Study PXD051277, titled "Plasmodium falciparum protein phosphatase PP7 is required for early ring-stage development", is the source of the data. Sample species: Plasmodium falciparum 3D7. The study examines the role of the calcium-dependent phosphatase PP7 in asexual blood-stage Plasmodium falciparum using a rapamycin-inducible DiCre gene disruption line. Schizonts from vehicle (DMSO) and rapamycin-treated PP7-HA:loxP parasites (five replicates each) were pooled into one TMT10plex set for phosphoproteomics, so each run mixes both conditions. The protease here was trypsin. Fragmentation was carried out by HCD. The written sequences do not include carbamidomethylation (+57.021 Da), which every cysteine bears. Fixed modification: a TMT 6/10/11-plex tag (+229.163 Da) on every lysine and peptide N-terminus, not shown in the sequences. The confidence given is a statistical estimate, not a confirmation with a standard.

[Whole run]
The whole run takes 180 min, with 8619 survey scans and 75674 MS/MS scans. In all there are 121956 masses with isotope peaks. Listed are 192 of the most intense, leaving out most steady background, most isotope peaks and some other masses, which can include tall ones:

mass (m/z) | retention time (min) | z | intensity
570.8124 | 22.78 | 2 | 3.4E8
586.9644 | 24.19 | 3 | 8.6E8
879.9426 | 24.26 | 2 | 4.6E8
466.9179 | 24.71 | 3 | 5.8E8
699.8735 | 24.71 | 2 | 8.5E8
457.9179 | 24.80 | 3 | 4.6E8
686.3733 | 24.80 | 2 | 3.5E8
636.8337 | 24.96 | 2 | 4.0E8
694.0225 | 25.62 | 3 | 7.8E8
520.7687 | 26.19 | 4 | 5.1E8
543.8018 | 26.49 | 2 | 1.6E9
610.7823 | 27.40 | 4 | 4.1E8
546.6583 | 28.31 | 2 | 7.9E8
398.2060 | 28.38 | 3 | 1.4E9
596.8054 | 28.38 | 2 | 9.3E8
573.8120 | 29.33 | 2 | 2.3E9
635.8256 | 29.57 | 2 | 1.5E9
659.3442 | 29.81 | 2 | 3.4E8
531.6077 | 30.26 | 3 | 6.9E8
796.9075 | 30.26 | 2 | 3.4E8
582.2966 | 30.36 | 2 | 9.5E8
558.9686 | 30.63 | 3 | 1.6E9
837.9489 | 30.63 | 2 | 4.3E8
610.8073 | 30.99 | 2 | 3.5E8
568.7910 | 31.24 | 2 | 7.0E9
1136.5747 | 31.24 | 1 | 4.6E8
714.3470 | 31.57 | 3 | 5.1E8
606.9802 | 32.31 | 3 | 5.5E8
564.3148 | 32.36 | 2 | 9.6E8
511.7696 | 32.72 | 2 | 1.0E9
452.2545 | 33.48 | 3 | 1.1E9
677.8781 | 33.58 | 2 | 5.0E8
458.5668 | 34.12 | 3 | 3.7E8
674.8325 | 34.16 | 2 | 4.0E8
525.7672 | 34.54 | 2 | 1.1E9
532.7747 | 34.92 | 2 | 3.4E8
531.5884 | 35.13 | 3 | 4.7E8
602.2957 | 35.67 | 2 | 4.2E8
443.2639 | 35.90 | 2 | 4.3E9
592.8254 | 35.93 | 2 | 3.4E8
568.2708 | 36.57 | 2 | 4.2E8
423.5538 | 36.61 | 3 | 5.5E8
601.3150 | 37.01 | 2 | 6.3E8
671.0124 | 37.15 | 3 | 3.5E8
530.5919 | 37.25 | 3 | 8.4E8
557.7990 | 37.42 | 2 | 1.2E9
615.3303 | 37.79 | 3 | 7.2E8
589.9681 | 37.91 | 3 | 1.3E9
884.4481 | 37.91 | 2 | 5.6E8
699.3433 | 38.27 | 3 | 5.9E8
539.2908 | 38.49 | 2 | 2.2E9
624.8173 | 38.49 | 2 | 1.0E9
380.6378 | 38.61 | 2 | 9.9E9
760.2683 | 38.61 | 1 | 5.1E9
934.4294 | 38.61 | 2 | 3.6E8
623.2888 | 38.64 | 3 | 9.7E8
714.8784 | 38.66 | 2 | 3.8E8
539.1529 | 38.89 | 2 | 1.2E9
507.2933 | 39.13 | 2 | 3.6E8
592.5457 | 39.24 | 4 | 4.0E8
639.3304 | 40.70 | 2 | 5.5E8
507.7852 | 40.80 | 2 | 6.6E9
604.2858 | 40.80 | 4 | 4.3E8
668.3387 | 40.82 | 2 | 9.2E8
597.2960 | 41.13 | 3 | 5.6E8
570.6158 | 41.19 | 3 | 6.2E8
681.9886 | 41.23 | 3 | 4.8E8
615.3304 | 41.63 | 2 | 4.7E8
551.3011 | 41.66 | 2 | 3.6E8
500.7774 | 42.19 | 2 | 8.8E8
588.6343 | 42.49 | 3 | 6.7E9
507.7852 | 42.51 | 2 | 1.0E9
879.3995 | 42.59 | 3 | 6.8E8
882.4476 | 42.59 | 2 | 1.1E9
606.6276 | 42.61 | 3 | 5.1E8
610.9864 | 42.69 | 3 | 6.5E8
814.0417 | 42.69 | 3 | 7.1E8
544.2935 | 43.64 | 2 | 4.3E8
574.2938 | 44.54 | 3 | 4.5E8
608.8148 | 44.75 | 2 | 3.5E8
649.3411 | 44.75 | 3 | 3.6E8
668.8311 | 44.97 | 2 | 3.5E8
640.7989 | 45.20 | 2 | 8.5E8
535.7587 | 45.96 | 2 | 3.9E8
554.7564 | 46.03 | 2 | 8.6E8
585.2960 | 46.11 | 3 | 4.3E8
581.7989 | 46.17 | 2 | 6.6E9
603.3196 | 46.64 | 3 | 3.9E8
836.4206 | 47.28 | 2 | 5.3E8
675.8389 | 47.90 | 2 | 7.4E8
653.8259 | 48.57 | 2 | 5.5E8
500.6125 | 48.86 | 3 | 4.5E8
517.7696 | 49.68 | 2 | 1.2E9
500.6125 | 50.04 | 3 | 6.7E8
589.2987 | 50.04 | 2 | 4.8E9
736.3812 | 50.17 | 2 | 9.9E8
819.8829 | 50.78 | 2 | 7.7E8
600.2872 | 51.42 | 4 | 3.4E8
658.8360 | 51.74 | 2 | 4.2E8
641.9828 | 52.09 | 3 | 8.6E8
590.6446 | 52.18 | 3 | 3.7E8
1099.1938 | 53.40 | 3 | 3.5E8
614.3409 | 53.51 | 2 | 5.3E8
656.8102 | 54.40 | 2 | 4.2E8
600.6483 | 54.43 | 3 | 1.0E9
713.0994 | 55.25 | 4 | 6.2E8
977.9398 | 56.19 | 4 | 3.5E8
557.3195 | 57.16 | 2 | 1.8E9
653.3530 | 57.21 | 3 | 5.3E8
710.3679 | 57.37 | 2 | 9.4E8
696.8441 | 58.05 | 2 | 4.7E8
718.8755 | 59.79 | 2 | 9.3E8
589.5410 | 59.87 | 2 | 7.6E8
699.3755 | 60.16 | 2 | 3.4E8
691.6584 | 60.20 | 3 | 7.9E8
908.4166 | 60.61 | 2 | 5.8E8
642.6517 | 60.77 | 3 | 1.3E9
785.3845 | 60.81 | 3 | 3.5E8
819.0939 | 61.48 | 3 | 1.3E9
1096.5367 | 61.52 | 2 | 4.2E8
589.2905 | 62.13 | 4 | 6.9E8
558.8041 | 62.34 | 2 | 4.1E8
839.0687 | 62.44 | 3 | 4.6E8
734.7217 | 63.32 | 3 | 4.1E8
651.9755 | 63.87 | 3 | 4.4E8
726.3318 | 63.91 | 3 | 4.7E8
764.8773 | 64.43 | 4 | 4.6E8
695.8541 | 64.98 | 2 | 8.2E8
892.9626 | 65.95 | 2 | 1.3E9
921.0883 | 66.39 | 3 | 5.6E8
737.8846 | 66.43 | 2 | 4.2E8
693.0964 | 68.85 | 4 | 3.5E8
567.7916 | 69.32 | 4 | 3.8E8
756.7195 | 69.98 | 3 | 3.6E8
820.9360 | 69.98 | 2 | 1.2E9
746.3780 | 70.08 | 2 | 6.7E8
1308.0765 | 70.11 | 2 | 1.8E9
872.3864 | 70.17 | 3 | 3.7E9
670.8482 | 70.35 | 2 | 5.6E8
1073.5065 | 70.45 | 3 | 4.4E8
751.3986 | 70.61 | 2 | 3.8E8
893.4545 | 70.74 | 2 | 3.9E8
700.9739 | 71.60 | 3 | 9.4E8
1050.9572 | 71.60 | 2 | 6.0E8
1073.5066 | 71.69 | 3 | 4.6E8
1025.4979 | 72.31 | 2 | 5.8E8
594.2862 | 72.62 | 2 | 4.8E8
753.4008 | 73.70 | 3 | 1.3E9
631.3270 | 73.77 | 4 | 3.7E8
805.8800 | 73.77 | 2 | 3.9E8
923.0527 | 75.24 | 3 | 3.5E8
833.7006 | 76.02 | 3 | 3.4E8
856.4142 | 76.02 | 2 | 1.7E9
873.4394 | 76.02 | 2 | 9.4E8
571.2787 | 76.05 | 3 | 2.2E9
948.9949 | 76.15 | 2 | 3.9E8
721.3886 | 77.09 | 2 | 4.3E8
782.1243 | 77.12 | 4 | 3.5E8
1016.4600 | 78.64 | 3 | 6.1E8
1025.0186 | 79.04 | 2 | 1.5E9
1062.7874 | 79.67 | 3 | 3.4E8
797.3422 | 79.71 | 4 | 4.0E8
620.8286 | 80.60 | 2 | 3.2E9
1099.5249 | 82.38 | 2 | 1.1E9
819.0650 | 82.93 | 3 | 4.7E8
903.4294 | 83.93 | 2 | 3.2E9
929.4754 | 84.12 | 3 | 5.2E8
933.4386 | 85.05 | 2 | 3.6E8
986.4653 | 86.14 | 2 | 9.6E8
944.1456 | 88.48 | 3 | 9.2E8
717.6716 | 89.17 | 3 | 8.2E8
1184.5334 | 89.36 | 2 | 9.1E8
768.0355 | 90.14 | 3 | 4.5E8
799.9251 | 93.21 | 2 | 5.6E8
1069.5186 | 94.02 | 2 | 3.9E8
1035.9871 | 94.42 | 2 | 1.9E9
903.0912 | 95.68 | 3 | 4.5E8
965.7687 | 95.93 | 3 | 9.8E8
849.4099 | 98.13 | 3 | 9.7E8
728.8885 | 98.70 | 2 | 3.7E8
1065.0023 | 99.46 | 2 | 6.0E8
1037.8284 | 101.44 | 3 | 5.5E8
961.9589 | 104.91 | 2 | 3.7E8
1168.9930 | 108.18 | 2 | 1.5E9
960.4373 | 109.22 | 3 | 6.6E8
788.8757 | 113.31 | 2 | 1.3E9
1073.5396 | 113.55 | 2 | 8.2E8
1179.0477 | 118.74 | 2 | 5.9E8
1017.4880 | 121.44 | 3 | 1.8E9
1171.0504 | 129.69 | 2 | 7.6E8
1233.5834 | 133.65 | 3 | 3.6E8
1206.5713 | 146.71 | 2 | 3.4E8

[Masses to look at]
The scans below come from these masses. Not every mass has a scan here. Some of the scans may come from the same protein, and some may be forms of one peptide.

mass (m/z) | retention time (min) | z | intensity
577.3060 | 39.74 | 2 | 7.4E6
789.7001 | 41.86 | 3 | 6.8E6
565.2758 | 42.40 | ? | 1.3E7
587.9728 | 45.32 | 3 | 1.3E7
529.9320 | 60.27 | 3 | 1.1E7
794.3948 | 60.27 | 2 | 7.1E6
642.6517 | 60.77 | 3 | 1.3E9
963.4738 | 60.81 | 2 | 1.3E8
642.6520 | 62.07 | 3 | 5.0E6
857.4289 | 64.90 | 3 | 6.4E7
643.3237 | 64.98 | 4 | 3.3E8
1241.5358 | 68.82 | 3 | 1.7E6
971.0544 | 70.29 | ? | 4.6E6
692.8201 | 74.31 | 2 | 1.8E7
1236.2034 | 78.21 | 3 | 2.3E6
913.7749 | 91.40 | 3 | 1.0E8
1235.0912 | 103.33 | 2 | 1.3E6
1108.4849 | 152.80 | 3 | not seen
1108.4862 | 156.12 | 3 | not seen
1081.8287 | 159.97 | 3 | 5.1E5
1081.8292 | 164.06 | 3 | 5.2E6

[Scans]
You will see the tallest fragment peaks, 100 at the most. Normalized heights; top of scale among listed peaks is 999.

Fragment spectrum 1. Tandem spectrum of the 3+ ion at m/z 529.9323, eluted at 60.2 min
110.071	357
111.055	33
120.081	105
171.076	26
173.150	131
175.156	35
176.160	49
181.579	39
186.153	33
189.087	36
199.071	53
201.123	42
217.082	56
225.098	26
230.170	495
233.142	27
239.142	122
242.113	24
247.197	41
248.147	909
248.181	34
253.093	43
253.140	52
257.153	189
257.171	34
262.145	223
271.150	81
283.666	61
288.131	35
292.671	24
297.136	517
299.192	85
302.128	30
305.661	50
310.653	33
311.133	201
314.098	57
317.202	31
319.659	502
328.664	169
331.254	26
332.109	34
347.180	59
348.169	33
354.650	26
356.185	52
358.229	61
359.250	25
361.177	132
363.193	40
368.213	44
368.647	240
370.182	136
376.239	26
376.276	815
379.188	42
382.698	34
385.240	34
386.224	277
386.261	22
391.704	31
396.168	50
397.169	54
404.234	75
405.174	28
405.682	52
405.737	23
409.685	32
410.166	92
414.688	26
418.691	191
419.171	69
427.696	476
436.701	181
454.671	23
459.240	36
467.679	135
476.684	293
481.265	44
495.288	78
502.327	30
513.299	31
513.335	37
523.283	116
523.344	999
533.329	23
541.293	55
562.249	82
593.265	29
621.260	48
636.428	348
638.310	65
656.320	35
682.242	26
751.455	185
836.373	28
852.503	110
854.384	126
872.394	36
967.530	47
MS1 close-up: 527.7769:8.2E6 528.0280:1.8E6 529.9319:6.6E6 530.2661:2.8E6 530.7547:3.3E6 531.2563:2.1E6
Ranking: {"S[Phospho]SHDTDLFK": "very likely", "SS[Phospho]HDTDLFK": "long shot"}
What each peak is (first sequence): 110.071 = immonium H; 120.081 = immonium F; 189.087 = int. DT-CO; 199.071 = int. DT-H2O; 217.082 = int. DT; 225.098 = int. SH; 230.170 = whole tag; 253.093 = int. HD; 262.145 = b3-H3PO4++; 302.128 = b3-H2O++; 311.133 = b3++; 314.098 = int. DTD-H2O; 319.659 = b4-H3PO4++; 332.109 = int. DTD; 359.250 = y1-NH3; 368.647 = b4++; 370.182 = b5-H3PO4++; 376.276 = y1; 386.224 = b2-H3PO4; 397.169 = b1; 410.166 = b5-H2O++; 419.171 = b5++; 427.696 = b6-H3PO4++; 467.679 = b6-H2O++; 476.684 = b6++; 523.283 = b3-H3PO4; 523.344 = y2; 593.265 = a3; 621.260 = b3; 636.428 = y3; 638.310 = b4-H3PO4; 751.455 = y4; 852.503 = y5; 854.384 = b6-H3PO4; 967.530 = y6

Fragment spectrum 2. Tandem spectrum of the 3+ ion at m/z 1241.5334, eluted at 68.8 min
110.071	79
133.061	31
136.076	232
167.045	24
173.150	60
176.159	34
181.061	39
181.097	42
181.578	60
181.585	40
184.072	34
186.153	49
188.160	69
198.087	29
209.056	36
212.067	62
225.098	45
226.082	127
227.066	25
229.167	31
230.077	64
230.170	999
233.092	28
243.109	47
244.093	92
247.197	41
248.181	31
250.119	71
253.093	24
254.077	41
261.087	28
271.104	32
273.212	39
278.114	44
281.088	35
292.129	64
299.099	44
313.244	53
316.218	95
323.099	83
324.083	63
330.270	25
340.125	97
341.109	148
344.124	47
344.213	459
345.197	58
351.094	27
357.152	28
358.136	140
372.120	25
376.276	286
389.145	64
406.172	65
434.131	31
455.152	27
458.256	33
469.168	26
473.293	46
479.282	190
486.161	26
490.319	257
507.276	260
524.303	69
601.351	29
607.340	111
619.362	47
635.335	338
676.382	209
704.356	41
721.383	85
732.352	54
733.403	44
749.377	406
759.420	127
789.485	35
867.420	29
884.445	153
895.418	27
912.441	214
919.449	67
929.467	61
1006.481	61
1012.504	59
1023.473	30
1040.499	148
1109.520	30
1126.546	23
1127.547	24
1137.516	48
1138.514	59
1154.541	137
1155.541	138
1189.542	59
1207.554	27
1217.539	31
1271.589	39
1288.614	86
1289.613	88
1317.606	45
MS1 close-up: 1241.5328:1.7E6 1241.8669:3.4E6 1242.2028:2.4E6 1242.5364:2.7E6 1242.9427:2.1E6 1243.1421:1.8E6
Ranking: {"NYQNYQNYQNDQNDQIVS[Phospho]NSCM[Oxidation]GENK": "toss-up", "NYQNYQNYQNDQNDQIVSNS[Phospho]CM[Oxidation]GENK": "toss-up"}
What each peak is (first sequence): 136.076 = immonium Y; 230.077 = int. ND; 230.170 = whole tag; 243.109 = int. QN; 244.093 = int. DQ; 250.119 = int. NY-CO; 278.114 = int. NY; 292.129 = int. YQ; 316.218 = a1; 344.213 = b1; 358.136 = int. QND; 376.276 = y1; 406.172 = int. YQN; 473.293 = y2-NH3; 479.282 = a2; 490.319 = y2; 507.276 = b2; 601.351 = y3-H2O; 607.340 = a3; 619.362 = y3; 635.335 = b3; 676.382 = y4; 721.383 = a4; 732.352 = b4-NH3; 749.377 = b4; 759.420 = y5-CH4SO; 884.445 = a5; 895.418 = b5-NH3; 912.441 = b5; 919.449 = y6-CH4SO; 1006.481 = y7-CH4SO; 1012.504 = a6; 1023.473 = b6-NH3; 1040.499 = b6; 1126.546 = a7; 1127.547 = a7 isotope; 1137.516 = b7-NH3; 1138.514 = b7-NH3 isotope; 1154.541 = b7; 1155.541 = b7 isotope; 1289.613 = a8; 1317.606 = b8

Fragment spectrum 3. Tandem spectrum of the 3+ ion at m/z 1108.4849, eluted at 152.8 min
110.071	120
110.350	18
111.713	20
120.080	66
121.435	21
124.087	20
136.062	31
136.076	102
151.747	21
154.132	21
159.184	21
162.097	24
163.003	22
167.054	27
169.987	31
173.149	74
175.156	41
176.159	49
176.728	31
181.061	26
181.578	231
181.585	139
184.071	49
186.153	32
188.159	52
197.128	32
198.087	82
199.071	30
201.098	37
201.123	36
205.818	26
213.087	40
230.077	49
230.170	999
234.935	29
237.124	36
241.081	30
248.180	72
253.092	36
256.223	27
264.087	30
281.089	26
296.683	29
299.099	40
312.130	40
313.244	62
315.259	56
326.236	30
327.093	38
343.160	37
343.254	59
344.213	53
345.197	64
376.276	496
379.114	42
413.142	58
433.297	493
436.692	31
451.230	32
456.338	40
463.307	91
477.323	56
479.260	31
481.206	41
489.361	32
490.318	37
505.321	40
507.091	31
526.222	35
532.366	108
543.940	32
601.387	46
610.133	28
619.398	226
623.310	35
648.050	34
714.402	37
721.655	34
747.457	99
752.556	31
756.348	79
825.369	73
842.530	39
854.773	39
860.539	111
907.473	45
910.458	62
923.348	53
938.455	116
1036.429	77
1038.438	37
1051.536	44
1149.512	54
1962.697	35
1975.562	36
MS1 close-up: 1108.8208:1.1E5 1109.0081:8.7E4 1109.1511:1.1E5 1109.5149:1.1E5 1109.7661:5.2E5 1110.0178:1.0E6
Ranking: {"DNNS[Phospho]NS[Phospho]IIANS[Phospho]QINS[Phospho]NDILQSVGK": "very likely"}
What each peak is: 230.170 = whole tag; 343.160 = int. NDI; 345.197 = b1; 376.276 = y1; 433.297 = y2; 532.366 = y3; 601.387 = y4-H2O; 619.398 = y4; 747.457 = y5; 756.348 = b5-H3PO4; 842.530 = y6-H2O; 860.539 = y6; 923.348 = b6-H3PO4; 1036.429 = b7-H3PO4; 1149.512 = b8-H3PO4

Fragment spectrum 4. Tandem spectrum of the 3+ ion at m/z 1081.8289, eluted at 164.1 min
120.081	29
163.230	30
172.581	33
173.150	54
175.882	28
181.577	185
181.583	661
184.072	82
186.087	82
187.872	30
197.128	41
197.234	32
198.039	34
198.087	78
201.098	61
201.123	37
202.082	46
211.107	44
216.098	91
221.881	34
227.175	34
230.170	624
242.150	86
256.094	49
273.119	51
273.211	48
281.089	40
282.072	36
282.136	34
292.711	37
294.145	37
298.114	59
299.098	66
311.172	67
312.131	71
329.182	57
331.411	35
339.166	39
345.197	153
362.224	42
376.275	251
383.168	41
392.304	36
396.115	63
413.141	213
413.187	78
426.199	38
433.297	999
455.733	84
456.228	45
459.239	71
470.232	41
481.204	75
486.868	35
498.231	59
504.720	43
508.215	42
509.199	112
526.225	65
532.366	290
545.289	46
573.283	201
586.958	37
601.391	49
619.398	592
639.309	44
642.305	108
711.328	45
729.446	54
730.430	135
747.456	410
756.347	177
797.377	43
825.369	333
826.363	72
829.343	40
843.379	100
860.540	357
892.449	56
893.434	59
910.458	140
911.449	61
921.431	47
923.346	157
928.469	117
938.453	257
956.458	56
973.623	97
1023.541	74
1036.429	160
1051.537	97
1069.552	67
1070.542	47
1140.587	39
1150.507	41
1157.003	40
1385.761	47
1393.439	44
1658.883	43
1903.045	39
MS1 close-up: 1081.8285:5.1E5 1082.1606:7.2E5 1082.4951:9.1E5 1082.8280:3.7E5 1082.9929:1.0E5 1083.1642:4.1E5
Compared with scan 3, this peptide measures about 79.97 Da lighter. Recurring here: scan 3's b1, y1, y2, y3, y4, y5 and y6.
Ranking: {"DNNS[Phospho]NSIIANS[Phospho]QINS[Phospho]NDILQSVGK": "near certain"}
What each peak is: 184.072 = int. NS-H2O; 186.087 = int. AN; 198.087 = int. QS-H2O; 201.123 = int. SI; 202.082 = int. NS; 216.098 = int. QS; 227.175 = int. II; 230.170 = whole tag; 242.150 = int. QI; 311.172 = int. LQS-H2O; 329.182 = int. LQS; 345.197 = b1; 376.275 = y1; 433.297 = y2; 459.239 = b2; 532.366 = y3; 545.289 = a3; 573.283 = b3; 601.391 = y4-H2O; 619.398 = y4; 642.305 = b4-H3PO4; 729.446 = y5-H2O; 730.430 = y5-NH3; 747.456 = y5; 756.347 = b5-H3PO4; 843.379 = b6-H3PO4; 860.540 = y6; 923.346 = b6-H2O; 956.458 = b7-H3PO4; 973.623 = y7; 1036.429 = b7-H2O; 1069.552 = b8-H3PO4; 1140.587 = b9-H3PO4; 1150.507 = b8-NH3; 1385.761 = y11-H3PO4

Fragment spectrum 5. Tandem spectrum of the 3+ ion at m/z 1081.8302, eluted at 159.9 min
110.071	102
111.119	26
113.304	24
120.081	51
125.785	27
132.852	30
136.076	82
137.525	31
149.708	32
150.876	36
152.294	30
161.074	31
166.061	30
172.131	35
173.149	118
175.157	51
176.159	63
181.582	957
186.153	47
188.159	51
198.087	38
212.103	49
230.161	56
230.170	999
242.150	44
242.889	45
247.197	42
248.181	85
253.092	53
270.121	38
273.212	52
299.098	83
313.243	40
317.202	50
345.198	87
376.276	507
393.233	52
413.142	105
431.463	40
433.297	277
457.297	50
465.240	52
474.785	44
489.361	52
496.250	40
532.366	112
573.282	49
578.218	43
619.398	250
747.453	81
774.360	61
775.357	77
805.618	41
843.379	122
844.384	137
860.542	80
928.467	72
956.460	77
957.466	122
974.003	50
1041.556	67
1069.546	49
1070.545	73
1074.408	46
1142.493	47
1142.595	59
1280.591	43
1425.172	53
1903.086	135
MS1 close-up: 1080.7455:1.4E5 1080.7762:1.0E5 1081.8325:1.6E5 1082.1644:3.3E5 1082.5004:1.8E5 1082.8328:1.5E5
The same precursor as scan 4, but 4 min earlier. A modification may sit on another residue here, which would move the fragments between the two sites. Recurring here: that scan's b1, b3, y1, y2, y3, y4, y5 and y6.
Ranking: {"DNNSNS[Phospho]IIANS[Phospho]QINS[Phospho]NDILQSVGK": "very likely"}
What each peak is: 230.170 = whole tag; 317.202 = a1; 345.198 = b1; 376.276 = y1; 433.297 = y2; 532.366 = y3; 573.282 = b3; 619.398 = y4; 747.453 = y5; 774.360 = b5; 843.379 = b6-H3PO4; 860.542 = y6; 956.460 = b7-H3PO4; 1069.546 = b8-H3PO4

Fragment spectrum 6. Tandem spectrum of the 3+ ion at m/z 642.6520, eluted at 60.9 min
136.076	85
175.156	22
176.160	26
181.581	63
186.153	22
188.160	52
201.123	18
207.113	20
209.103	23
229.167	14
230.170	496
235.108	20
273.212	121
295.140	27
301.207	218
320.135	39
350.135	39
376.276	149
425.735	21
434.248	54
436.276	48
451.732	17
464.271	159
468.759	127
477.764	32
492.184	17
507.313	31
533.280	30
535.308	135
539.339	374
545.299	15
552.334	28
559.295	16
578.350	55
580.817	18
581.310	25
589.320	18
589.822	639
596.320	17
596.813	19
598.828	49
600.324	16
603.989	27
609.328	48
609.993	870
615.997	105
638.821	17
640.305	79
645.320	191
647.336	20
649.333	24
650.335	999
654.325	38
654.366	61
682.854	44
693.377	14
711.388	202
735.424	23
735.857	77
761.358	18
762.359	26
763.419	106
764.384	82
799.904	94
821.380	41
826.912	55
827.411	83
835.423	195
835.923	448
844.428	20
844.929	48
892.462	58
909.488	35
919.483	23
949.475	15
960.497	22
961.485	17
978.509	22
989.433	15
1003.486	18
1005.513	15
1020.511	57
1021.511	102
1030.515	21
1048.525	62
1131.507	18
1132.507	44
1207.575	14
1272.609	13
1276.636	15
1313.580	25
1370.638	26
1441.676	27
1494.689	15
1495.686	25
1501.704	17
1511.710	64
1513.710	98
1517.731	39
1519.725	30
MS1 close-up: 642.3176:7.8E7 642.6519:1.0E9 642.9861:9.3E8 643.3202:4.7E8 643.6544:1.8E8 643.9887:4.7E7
Ranking: {"AYADIES[Phospho]RGDYK": "near certain"}
What each peak is: 136.076 = immonium Y; 207.113 = int. YA-CO; 230.170 = whole tag; 235.108 = int. YA; 273.212 = a1; 301.207 = b1; 350.135 = int. YAD; 376.276 = y1; 425.735 = y5-NH3++; 434.248 = y5++; 436.276 = a2; 464.271 = b2; 468.759 = y6-H3PO4++; 507.313 = a3; 533.280 = y7-H3PO4++; 535.308 = b3; 539.339 = y2; 559.295 = b8-H3PO4++; 589.822 = y8-H3PO4++; 609.993 = prec-H3PO4+++; 645.320 = b10-H3PO4++; 647.336 = y9-H3PO4++; 650.335 = b4; 654.366 = y3; 682.854 = y10-H3PO4++; 693.377 = y4-H2O; 711.388 = y4; 735.424 = a5; 763.419 = b5; 764.384 = y11-H3PO4++; 892.462 = b6; 961.485 = b7-H3PO4

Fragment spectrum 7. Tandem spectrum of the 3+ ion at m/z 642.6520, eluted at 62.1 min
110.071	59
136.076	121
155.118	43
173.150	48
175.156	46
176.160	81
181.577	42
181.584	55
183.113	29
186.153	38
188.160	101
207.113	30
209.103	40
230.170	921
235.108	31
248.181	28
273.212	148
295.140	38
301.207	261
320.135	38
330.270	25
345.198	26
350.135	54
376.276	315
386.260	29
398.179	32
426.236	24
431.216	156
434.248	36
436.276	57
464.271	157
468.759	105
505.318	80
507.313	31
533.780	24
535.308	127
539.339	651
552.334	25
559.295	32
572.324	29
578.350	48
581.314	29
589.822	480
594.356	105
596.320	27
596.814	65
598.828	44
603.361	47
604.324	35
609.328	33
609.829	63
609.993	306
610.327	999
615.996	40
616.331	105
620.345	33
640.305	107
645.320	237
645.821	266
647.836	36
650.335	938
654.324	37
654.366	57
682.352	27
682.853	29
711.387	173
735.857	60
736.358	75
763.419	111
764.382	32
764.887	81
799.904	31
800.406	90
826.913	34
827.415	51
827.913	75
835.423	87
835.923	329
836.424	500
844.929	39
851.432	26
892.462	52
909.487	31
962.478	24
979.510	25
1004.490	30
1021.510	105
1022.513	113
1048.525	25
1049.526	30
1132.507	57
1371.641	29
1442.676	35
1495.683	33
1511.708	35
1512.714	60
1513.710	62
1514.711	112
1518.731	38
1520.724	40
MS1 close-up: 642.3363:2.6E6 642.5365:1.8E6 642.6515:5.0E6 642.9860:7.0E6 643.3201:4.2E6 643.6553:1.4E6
The same precursor as scan 6. The peaks in common include scan 6's b4, b5, b6, y1, y2, y3, y4 and y5++.
Ranking: {"AYADIES[Phospho]RGDYK": "near certain"}
What each peak is: 136.076 = immonium Y; 230.170 = whole tag; 273.212 = a1; 301.207 = b1; 350.135 = int. YAD; 376.276 = y1; 434.248 = y5++; 436.276 = a2; 464.271 = b2; 468.759 = y6-H3PO4++; 507.313 = a3; 535.308 = b3; 539.339 = y2; 559.295 = b8-H3PO4++; 589.822 = y8-H3PO4++; 609.993 = prec-H3PO4+++; 645.320 = b10-H3PO4++; 645.821 = b10-H3PO4++ isotope; 650.335 = b4; 654.366 = y3; 682.853 = y10-H3PO4++; 711.387 = y4; 763.419 = b5; 764.382 = y11-H3PO4++; 892.462 = b6

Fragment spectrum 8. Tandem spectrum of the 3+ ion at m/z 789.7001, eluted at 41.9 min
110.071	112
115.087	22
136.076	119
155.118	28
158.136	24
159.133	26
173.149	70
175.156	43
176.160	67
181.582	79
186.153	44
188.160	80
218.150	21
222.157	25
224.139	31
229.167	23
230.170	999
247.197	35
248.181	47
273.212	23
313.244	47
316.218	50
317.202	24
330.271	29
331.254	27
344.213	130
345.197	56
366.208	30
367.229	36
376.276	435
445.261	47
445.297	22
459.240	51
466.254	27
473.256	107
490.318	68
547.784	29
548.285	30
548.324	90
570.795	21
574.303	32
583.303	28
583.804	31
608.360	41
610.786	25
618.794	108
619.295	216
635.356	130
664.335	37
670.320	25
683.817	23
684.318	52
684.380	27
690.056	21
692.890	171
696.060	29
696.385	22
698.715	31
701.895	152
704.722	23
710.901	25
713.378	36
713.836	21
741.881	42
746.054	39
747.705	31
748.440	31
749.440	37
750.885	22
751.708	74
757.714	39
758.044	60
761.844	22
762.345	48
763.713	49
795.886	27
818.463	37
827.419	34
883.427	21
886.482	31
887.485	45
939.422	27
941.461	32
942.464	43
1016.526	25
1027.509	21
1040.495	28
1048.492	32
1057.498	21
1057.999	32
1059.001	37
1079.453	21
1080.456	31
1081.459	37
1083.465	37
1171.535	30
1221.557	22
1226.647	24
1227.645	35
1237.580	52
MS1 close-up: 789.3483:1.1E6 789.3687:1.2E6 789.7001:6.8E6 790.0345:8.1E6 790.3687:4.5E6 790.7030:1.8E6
Ranking: {"NETRNNYDES[Phospho]SLSGDK": "toss-up", "NETRNNYDESS[Phospho]LSGDK": "toss-up", "NETRNNY[Phospho]DESSLSGDK": "long shot"}
What each peak is (first sequence): 136.076 = immonium Y; 230.170 = whole tag; 316.218 = a1; 344.213 = b1; 366.208 = y5-NH3++; 376.276 = y1; 445.261 = a2; 473.256 = b2; 548.324 = y3; 574.303 = b3; 618.794 = b8++; 635.356 = y4; 713.378 = b4-NH3; 748.440 = y5; 827.419 = b5-NH3; 941.461 = b6-NH3

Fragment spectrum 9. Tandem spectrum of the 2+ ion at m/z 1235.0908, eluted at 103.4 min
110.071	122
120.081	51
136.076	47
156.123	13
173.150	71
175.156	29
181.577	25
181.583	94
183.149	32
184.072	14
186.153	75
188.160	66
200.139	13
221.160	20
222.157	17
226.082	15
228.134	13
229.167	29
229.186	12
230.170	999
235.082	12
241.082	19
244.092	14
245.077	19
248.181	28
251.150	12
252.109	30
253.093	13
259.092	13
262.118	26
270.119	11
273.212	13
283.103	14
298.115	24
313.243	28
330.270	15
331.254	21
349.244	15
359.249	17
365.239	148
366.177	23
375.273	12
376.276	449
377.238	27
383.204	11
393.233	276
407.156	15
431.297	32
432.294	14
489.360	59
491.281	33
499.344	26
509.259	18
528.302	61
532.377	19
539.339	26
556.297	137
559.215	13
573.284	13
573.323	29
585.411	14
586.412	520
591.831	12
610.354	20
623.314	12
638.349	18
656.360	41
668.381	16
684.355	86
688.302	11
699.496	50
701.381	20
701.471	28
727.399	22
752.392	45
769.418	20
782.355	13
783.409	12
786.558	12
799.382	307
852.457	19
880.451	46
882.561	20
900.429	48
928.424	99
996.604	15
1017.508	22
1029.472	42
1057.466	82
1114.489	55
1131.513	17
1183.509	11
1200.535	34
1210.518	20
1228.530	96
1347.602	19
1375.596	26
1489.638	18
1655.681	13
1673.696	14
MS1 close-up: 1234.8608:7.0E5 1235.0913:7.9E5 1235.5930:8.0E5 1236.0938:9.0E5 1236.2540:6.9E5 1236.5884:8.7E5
Ranking: {"YYQDEEGNFNS[Phospho]NIPIK": "near certain"}
What each peak is: 120.081 = immonium F; 136.076 = immonium Y; 200.139 = int. NI-CO; 228.134 = int. NI; 230.170 = whole tag; 241.082 = int. EE-H2O; 244.092 = int. QD; 245.077 = int. DE; 259.092 = int. EE; 262.118 = int. NF; 359.249 = y1-NH3; 365.239 = a1; 376.276 = y1; 393.233 = b1; 407.156 = int. YQD; 489.360 = y2; 528.302 = a2; 556.297 = b2; 586.412 = y3; 656.360 = a3; 684.355 = b3; 699.496 = y4; 782.355 = b4-NH3; 799.382 = b4; 882.561 = y6-H3PO4; 900.429 = a5; 928.424 = b5; 996.604 = y7-H3PO4; 1029.472 = a6; 1057.466 = b6; 1114.489 = b7; 1200.535 = a8; 1210.518 = b8-H2O; 1228.530 = b8; 1347.602 = a9; 1375.596 = b9; 1489.638 = b10

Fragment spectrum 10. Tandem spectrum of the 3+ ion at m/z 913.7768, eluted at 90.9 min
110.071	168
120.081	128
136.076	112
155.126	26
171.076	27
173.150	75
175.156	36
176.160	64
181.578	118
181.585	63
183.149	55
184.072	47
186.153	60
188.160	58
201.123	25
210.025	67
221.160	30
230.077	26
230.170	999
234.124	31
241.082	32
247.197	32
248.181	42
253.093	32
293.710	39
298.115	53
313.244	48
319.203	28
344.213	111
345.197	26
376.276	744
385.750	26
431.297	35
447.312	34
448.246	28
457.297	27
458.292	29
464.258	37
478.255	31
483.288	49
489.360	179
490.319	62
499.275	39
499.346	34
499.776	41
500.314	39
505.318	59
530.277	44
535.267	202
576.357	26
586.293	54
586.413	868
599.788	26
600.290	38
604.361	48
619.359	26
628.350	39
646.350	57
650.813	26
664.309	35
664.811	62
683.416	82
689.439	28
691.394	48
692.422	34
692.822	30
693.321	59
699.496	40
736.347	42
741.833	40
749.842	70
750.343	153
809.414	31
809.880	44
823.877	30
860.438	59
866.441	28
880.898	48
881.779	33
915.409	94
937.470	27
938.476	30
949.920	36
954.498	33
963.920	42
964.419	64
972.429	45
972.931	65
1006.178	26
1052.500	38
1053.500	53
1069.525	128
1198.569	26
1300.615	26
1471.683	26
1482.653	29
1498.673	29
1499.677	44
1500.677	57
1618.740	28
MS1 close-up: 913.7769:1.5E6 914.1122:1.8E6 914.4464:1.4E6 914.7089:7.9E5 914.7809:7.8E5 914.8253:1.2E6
Compared with scan 9, this peptide measures about 270.14 Da heavier. The peaks in common include scan 9's y1, y2, y3 and y4. Shifted by that mass: that scan's b3 to 954.498 (b5 here), b4 to 1069.525 (b6 here), b5 to 1198.569 (b7 here), b8 to 1498.673 (b10 here).
Ranking: {"NRYYQDEEGNFNS[Phospho]NIPIK": "near certain"}
What each peak is: 120.081 = immonium F; 136.076 = immonium Y; 230.170 = whole tag; 293.710 = y3++; 344.213 = b1; 376.276 = y1; 483.288 = b2-NH3; 489.360 = y2; 500.314 = b2; 535.267 = b6++; 586.413 = y3; 599.788 = b7++; 600.290 = b7++ isotope; 646.350 = b3-NH3; 664.309 = b8++; 692.822 = b9++; 699.496 = y4; 749.842 = b10++; 809.414 = b4-NH3; 937.470 = b5-NH3; 938.476 = b5-NH3 isotope; 954.498 = b5; 1052.500 = b6-NH3; 1069.525 = b6; 1198.569 = b7; 1498.673 = b10; 1499.677 = b10 isotope; 1500.677 = b10 2nd isotope

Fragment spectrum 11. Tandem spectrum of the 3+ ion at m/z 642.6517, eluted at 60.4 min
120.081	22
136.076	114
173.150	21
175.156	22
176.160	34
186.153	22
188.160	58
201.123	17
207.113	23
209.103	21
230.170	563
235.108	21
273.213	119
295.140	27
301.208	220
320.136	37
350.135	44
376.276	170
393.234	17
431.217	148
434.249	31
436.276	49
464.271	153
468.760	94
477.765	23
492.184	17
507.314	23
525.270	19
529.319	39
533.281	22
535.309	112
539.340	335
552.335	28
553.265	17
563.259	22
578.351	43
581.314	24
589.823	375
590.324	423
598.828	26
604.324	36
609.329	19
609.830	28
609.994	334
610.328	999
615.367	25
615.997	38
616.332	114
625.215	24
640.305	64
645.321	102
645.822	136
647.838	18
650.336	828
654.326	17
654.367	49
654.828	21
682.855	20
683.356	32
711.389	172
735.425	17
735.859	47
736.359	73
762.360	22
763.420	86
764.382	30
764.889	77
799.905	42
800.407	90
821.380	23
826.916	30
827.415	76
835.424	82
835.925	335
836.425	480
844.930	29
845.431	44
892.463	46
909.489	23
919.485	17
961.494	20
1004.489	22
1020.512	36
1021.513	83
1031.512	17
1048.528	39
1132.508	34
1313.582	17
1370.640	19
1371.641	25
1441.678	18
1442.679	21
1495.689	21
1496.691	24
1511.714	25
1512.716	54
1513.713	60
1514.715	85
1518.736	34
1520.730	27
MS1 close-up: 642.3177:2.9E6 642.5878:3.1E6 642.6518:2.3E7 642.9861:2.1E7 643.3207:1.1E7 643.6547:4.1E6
Same precursor as scan 6. Shared peaks include scan 6's b4, b5, b6, y1, y2, y3, y4 and y5++.
Ranking: {"AYADIES[Phospho]RGDYK": "near certain"}
What each peak is: 136.076 = immonium Y; 230.170 = whole tag; 273.213 = a1; 301.208 = b1; 350.135 = int. YAD; 376.276 = y1; 434.249 = y5++; 436.276 = a2; 464.271 = b2; 468.760 = y6-H3PO4++; 507.314 = a3; 533.281 = y7-H3PO4++; 535.309 = b3; 539.340 = y2; 589.823 = y8-H3PO4++; 590.324 = y8-H3PO4++ isotope; 609.994 = prec-H3PO4+++; 645.321 = b10-H3PO4++; 645.822 = b10-H3PO4++ isotope; 650.336 = b4; 654.367 = y3; 682.855 = y10-H3PO4++; 683.356 = y10-H3PO4++ isotope; 711.389 = y4; 735.425 = a5; 763.420 = b5; 764.382 = y11-H3PO4++; 892.463 = b6

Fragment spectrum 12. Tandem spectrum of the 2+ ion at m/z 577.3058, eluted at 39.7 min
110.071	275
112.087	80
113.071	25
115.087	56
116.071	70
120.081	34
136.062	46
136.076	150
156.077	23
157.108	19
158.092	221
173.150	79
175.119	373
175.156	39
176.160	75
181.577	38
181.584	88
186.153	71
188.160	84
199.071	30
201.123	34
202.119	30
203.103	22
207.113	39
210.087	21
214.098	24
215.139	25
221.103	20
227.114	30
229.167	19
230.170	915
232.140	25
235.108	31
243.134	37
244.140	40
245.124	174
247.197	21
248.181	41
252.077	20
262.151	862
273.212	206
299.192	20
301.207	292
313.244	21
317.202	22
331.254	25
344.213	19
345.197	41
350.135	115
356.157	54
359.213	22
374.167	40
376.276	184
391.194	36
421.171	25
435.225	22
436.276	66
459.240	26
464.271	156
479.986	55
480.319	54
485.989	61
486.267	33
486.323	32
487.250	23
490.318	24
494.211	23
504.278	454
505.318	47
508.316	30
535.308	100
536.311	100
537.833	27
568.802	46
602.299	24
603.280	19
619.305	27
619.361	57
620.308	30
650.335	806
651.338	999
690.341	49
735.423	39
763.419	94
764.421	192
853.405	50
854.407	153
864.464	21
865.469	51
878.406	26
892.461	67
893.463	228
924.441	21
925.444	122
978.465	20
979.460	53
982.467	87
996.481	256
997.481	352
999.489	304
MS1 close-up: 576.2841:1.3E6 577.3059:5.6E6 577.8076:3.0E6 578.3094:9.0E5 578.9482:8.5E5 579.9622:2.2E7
Compared with scan 11, the neutral mass is about 772.34 Da lighter. The peaks in common include that scan's b1, b2, b3, b4, b5 and b6.
Ranking: {"AYADIESR": "near certain"}
What each peak is: 112.087 = immonium R-NH3; 136.076 = immonium Y; 157.108 = y1-H2O; 158.092 = y1-NH3; 175.119 = y1; 230.170 = whole tag; 244.140 = y2-H2O; 245.124 = y2-NH3; 262.151 = y2; 273.212 = a1; 301.207 = b1; 350.135 = int. YAD; 374.167 = y3-NH3; 391.194 = y3; 436.276 = a2; 464.271 = b2; 486.267 = y4-H2O; 487.250 = y4-NH3; 504.278 = y4; 535.308 = b3; 619.305 = y5; 650.335 = b4; 690.341 = y6; 735.423 = a5; 763.419 = b5; 853.405 = y7; 864.464 = a6; 892.461 = b6

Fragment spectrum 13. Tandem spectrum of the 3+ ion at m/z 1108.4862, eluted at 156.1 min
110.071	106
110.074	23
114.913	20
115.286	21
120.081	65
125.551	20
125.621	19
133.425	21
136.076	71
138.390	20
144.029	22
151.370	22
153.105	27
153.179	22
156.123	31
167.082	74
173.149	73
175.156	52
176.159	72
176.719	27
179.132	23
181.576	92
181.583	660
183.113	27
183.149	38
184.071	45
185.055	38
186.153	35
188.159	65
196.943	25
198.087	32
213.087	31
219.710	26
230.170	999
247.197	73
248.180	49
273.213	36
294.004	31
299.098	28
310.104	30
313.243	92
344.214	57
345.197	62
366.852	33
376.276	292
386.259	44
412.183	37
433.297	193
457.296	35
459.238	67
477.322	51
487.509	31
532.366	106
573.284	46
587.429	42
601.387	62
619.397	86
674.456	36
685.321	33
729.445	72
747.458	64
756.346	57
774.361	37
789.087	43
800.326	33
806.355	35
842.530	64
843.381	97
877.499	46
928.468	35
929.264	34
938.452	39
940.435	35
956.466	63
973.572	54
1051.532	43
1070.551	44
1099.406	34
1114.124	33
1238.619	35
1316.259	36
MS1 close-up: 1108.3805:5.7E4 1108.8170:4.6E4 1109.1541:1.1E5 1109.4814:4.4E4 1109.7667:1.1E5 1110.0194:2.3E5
Ranking: {"DNNSNS[Phospho]IIANS[Phospho]QINS[Phospho]NDILQS[Phospho]VGK": "long shot"}
What each peak is: 230.170 = whole tag; 345.197 = b1; 376.276 = y1; 433.297 = y2; 459.238 = b2; 532.366 = y3; 573.284 = b3; 601.387 = y4-H3PO4; 729.445 = y5-H3PO4; 756.346 = b5-H2O; 774.361 = b5; 842.530 = y6-H3PO4; 843.381 = b6-H3PO4; 956.466 = b7-H3PO4

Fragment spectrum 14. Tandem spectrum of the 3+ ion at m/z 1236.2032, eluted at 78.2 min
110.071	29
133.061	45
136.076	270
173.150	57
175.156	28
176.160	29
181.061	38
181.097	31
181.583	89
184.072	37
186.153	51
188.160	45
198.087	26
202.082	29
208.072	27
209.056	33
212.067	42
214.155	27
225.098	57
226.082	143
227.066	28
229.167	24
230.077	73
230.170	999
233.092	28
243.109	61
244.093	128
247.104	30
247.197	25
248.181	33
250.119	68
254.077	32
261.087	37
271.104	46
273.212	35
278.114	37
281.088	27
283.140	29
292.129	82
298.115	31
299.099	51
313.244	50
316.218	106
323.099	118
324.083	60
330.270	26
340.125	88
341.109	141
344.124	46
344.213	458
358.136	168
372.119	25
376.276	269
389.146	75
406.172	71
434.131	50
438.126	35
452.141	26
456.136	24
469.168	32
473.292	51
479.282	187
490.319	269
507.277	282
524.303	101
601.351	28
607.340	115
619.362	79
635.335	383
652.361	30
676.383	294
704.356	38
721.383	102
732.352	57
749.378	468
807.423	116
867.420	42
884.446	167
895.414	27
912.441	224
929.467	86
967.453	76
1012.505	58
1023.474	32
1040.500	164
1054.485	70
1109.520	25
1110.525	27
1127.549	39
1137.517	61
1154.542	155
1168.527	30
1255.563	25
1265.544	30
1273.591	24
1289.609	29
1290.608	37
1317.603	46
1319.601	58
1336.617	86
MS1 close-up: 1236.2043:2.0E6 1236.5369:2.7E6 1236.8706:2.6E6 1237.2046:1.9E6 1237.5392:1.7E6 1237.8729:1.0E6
Ranking: {"NYQNYQNYQNDQNDQIVS[Phospho]NSCMGENK": "very likely"}
What each peak is: 136.076 = immonium Y; 184.072 = int. NS-H2O; 202.082 = int. NS; 230.077 = int. ND; 230.170 = whole tag; 243.109 = int. QN; 244.093 = int. DQ; 250.119 = int. NY-CO; 278.114 = int. NY; 292.129 = int. YQ; 316.218 = a1; 344.213 = b1; 358.136 = int. QND; 376.276 = y1; 406.172 = int. YQN; 473.292 = y2-NH3; 479.282 = a2; 490.319 = y2; 507.277 = b2; 601.351 = y3-H2O; 607.340 = a3; 619.362 = y3; 635.335 = b3; 676.383 = y4; 721.383 = a4; 732.352 = b4-NH3; 749.378 = b4; 807.423 = y5; 884.446 = a5; 895.414 = b5-NH3; 912.441 = b5; 967.453 = y6; 1012.505 = a6; 1023.474 = b6-NH3; 1040.500 = b6; 1054.485 = y7; 1137.517 = b7-NH3; 1154.542 = b7; 1168.527 = y8; 1289.609 = a8; 1290.608 = a8 isotope; 1317.603 = b8; 1336.617 = y10-H3PO4

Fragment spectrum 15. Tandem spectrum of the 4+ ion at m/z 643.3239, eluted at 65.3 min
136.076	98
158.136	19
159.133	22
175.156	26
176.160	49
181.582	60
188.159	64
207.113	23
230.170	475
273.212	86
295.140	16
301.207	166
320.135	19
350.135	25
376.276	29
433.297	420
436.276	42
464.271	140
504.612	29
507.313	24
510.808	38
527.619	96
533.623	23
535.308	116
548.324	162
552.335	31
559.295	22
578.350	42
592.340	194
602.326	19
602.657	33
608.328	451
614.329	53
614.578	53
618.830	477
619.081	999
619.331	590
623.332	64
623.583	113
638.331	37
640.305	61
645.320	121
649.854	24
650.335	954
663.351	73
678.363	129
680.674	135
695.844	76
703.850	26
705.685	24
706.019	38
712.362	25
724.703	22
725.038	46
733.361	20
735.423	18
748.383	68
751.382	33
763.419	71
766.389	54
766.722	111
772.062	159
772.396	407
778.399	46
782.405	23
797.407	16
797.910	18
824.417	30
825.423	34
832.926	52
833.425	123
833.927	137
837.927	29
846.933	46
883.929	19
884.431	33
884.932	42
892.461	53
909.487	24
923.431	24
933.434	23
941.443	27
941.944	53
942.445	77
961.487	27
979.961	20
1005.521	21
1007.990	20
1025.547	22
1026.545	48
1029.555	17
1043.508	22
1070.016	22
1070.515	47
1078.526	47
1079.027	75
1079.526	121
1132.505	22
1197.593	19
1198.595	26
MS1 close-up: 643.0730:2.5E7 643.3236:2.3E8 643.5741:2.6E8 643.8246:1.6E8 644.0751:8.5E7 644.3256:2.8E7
Relative to scan 6, the neutral mass is about 644.33 Da heavier. Shared peaks include scan 6's b1, b2, b3, b4, b5, b6 and y1.
Ranking: {"AYADIES[Phospho]RGDYKDDGK": "near certain"}
What each peak is: 136.076 = immonium Y; 230.170 = whole tag; 273.212 = a1; 301.207 = b1; 350.135 = int. YAD; 376.276 = y1; 433.297 = y2; 436.276 = a2; 464.271 = b2; 504.612 = y9+++; 507.313 = a3; 510.808 = y5++; 535.308 = b3; 548.324 = y3; 559.295 = b8-H3PO4++; 592.340 = y6++; 618.830 = prec-H3PO4++++; 619.081 = prec-H3PO4++++ isotope; 619.331 = prec-H3PO4++++ 2nd isotope; 645.320 = b10-H3PO4++; 649.854 = y7++; 650.335 = b4; 663.351 = y4; 678.363 = y8++; 735.423 = a5; 751.382 = int. DYKD; 763.419 = b5; 892.461 = b6; 961.487 = b7-H3PO4

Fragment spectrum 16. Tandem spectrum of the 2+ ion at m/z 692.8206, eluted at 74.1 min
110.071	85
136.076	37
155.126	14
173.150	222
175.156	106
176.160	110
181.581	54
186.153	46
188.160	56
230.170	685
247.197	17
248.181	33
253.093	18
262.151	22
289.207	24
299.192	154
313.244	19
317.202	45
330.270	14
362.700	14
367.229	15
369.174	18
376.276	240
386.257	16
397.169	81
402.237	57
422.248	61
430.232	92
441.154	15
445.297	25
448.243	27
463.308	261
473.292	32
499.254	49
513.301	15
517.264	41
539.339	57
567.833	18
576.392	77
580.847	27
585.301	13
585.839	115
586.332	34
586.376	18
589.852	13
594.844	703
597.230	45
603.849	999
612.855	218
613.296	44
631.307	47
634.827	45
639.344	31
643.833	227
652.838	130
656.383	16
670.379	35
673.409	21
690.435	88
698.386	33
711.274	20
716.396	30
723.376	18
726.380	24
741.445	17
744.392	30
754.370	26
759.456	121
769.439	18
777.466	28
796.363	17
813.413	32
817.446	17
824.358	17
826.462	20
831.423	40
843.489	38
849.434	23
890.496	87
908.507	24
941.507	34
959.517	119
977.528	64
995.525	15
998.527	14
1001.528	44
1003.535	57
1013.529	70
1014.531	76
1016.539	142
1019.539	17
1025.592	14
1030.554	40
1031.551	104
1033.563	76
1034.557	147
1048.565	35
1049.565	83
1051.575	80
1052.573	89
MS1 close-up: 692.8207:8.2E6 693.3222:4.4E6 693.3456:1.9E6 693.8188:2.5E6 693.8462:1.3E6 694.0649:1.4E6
Ranking: {"S[Phospho]MS[Phospho]NISK": "near certain"}
What each peak is: 230.170 = whole tag; 369.174 = a1; 376.276 = y1; 397.169 = b1; 430.232 = b2-H3PO4; 445.297 = y2-H2O; 463.308 = y2; 576.392 = y3; 597.230 = b3-H3PO4; 643.833 = prec-H3PO4++; 673.409 = y4-NH3; 690.435 = y4; 711.274 = b4-H3PO4; 759.456 = y5-H3PO4; 824.358 = b5-H3PO4; 890.496 = y6-H3PO4

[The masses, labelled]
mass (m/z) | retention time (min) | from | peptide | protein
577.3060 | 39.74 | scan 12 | AYADIESR | NT1
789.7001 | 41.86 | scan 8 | NETRNNYDES[Phospho]SLSGDK (site uncertain) | Copper-transporting ATPase (Q8I3A0)
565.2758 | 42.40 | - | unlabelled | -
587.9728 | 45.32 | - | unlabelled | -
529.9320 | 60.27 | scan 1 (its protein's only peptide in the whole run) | S[Phospho]SHDTDLFK (site uncertain) | ATPase AAA-type core domain-containing protein (O77339) (rests on one peptide)
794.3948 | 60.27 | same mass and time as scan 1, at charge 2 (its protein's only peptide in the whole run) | S[Phospho]SHDTDLFK (site uncertain) | ATPase AAA-type core domain-containing protein (O77339) (rests on one peptide)
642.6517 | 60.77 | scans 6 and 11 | AYADIES[Phospho]RGDYK | NT1
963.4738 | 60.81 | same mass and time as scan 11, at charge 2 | AYADIES[Phospho]RGDYK | NT1
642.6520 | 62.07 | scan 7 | AYADIES[Phospho]RGDYK | NT1
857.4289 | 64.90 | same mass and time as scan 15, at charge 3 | AYADIES[Phospho]RGDYKDDGK | NT1
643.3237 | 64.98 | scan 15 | AYADIES[Phospho]RGDYKDDGK | NT1
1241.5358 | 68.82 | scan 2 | NYQNYQNYQNDQNDQIVS[Phospho]NSCM[Oxidation]GENK (site uncertain) | Copper-transporting ATPase (Q8I3A0)
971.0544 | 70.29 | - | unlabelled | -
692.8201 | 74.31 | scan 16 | S[Phospho]MS[Phospho]NISK | Copper-transporting ATPase (Q8I3A0)
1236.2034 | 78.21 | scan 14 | NYQNYQNYQNDQNDQIVS[Phospho]NSCMGENK | Copper-transporting ATPase (Q8I3A0)
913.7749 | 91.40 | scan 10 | NRYYQDEEGNFNS[Phospho]NIPIK | Copper-transporting ATPase (Q8I3A0)
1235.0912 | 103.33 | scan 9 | YYQDEEGNFNS[Phospho]NIPIK | Copper-transporting ATPase (Q8I3A0)
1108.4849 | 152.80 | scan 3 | DNNS[Phospho]NS[Phospho]IIANS[Phospho]QINS[Phospho]NDILQSVGK | Copper-transporting ATPase (Q8I3A0)
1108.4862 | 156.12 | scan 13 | DNNSNS[Phospho]IIANS[Phospho]QINS[Phospho]NDILQS[Phospho]VGK (only a guess) | Copper-transporting ATPase (Q8I3A0), if the peptide is right
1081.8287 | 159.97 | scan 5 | DNNSNS[Phospho]IIANS[Phospho]QINS[Phospho]NDILQSVGK | Copper-transporting ATPase (Q8I3A0)
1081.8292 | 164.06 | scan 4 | DNNS[Phospho]NSIIANS[Phospho]QINS[Phospho]NDILQSVGK | Copper-transporting ATPase (Q8I3A0)

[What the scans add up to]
- Scans 2, 3, 4, 5, 8, 9, 10, 14 and 16: 6 peptides of Copper-transporting ATPase (PF3D7_0904900, Q8I3A0). These scans cover residues 1632-1656, 1661-1684 and 2104-2145 of its 2568 residues. Scan 13 may belong here too.
- Scans 6, 7, 11, 12 and 15: 3 peptides of Nucleoside transporter 1 (NT1, Q8IDM6). These scans cover residues 10-25 of its 422 residues.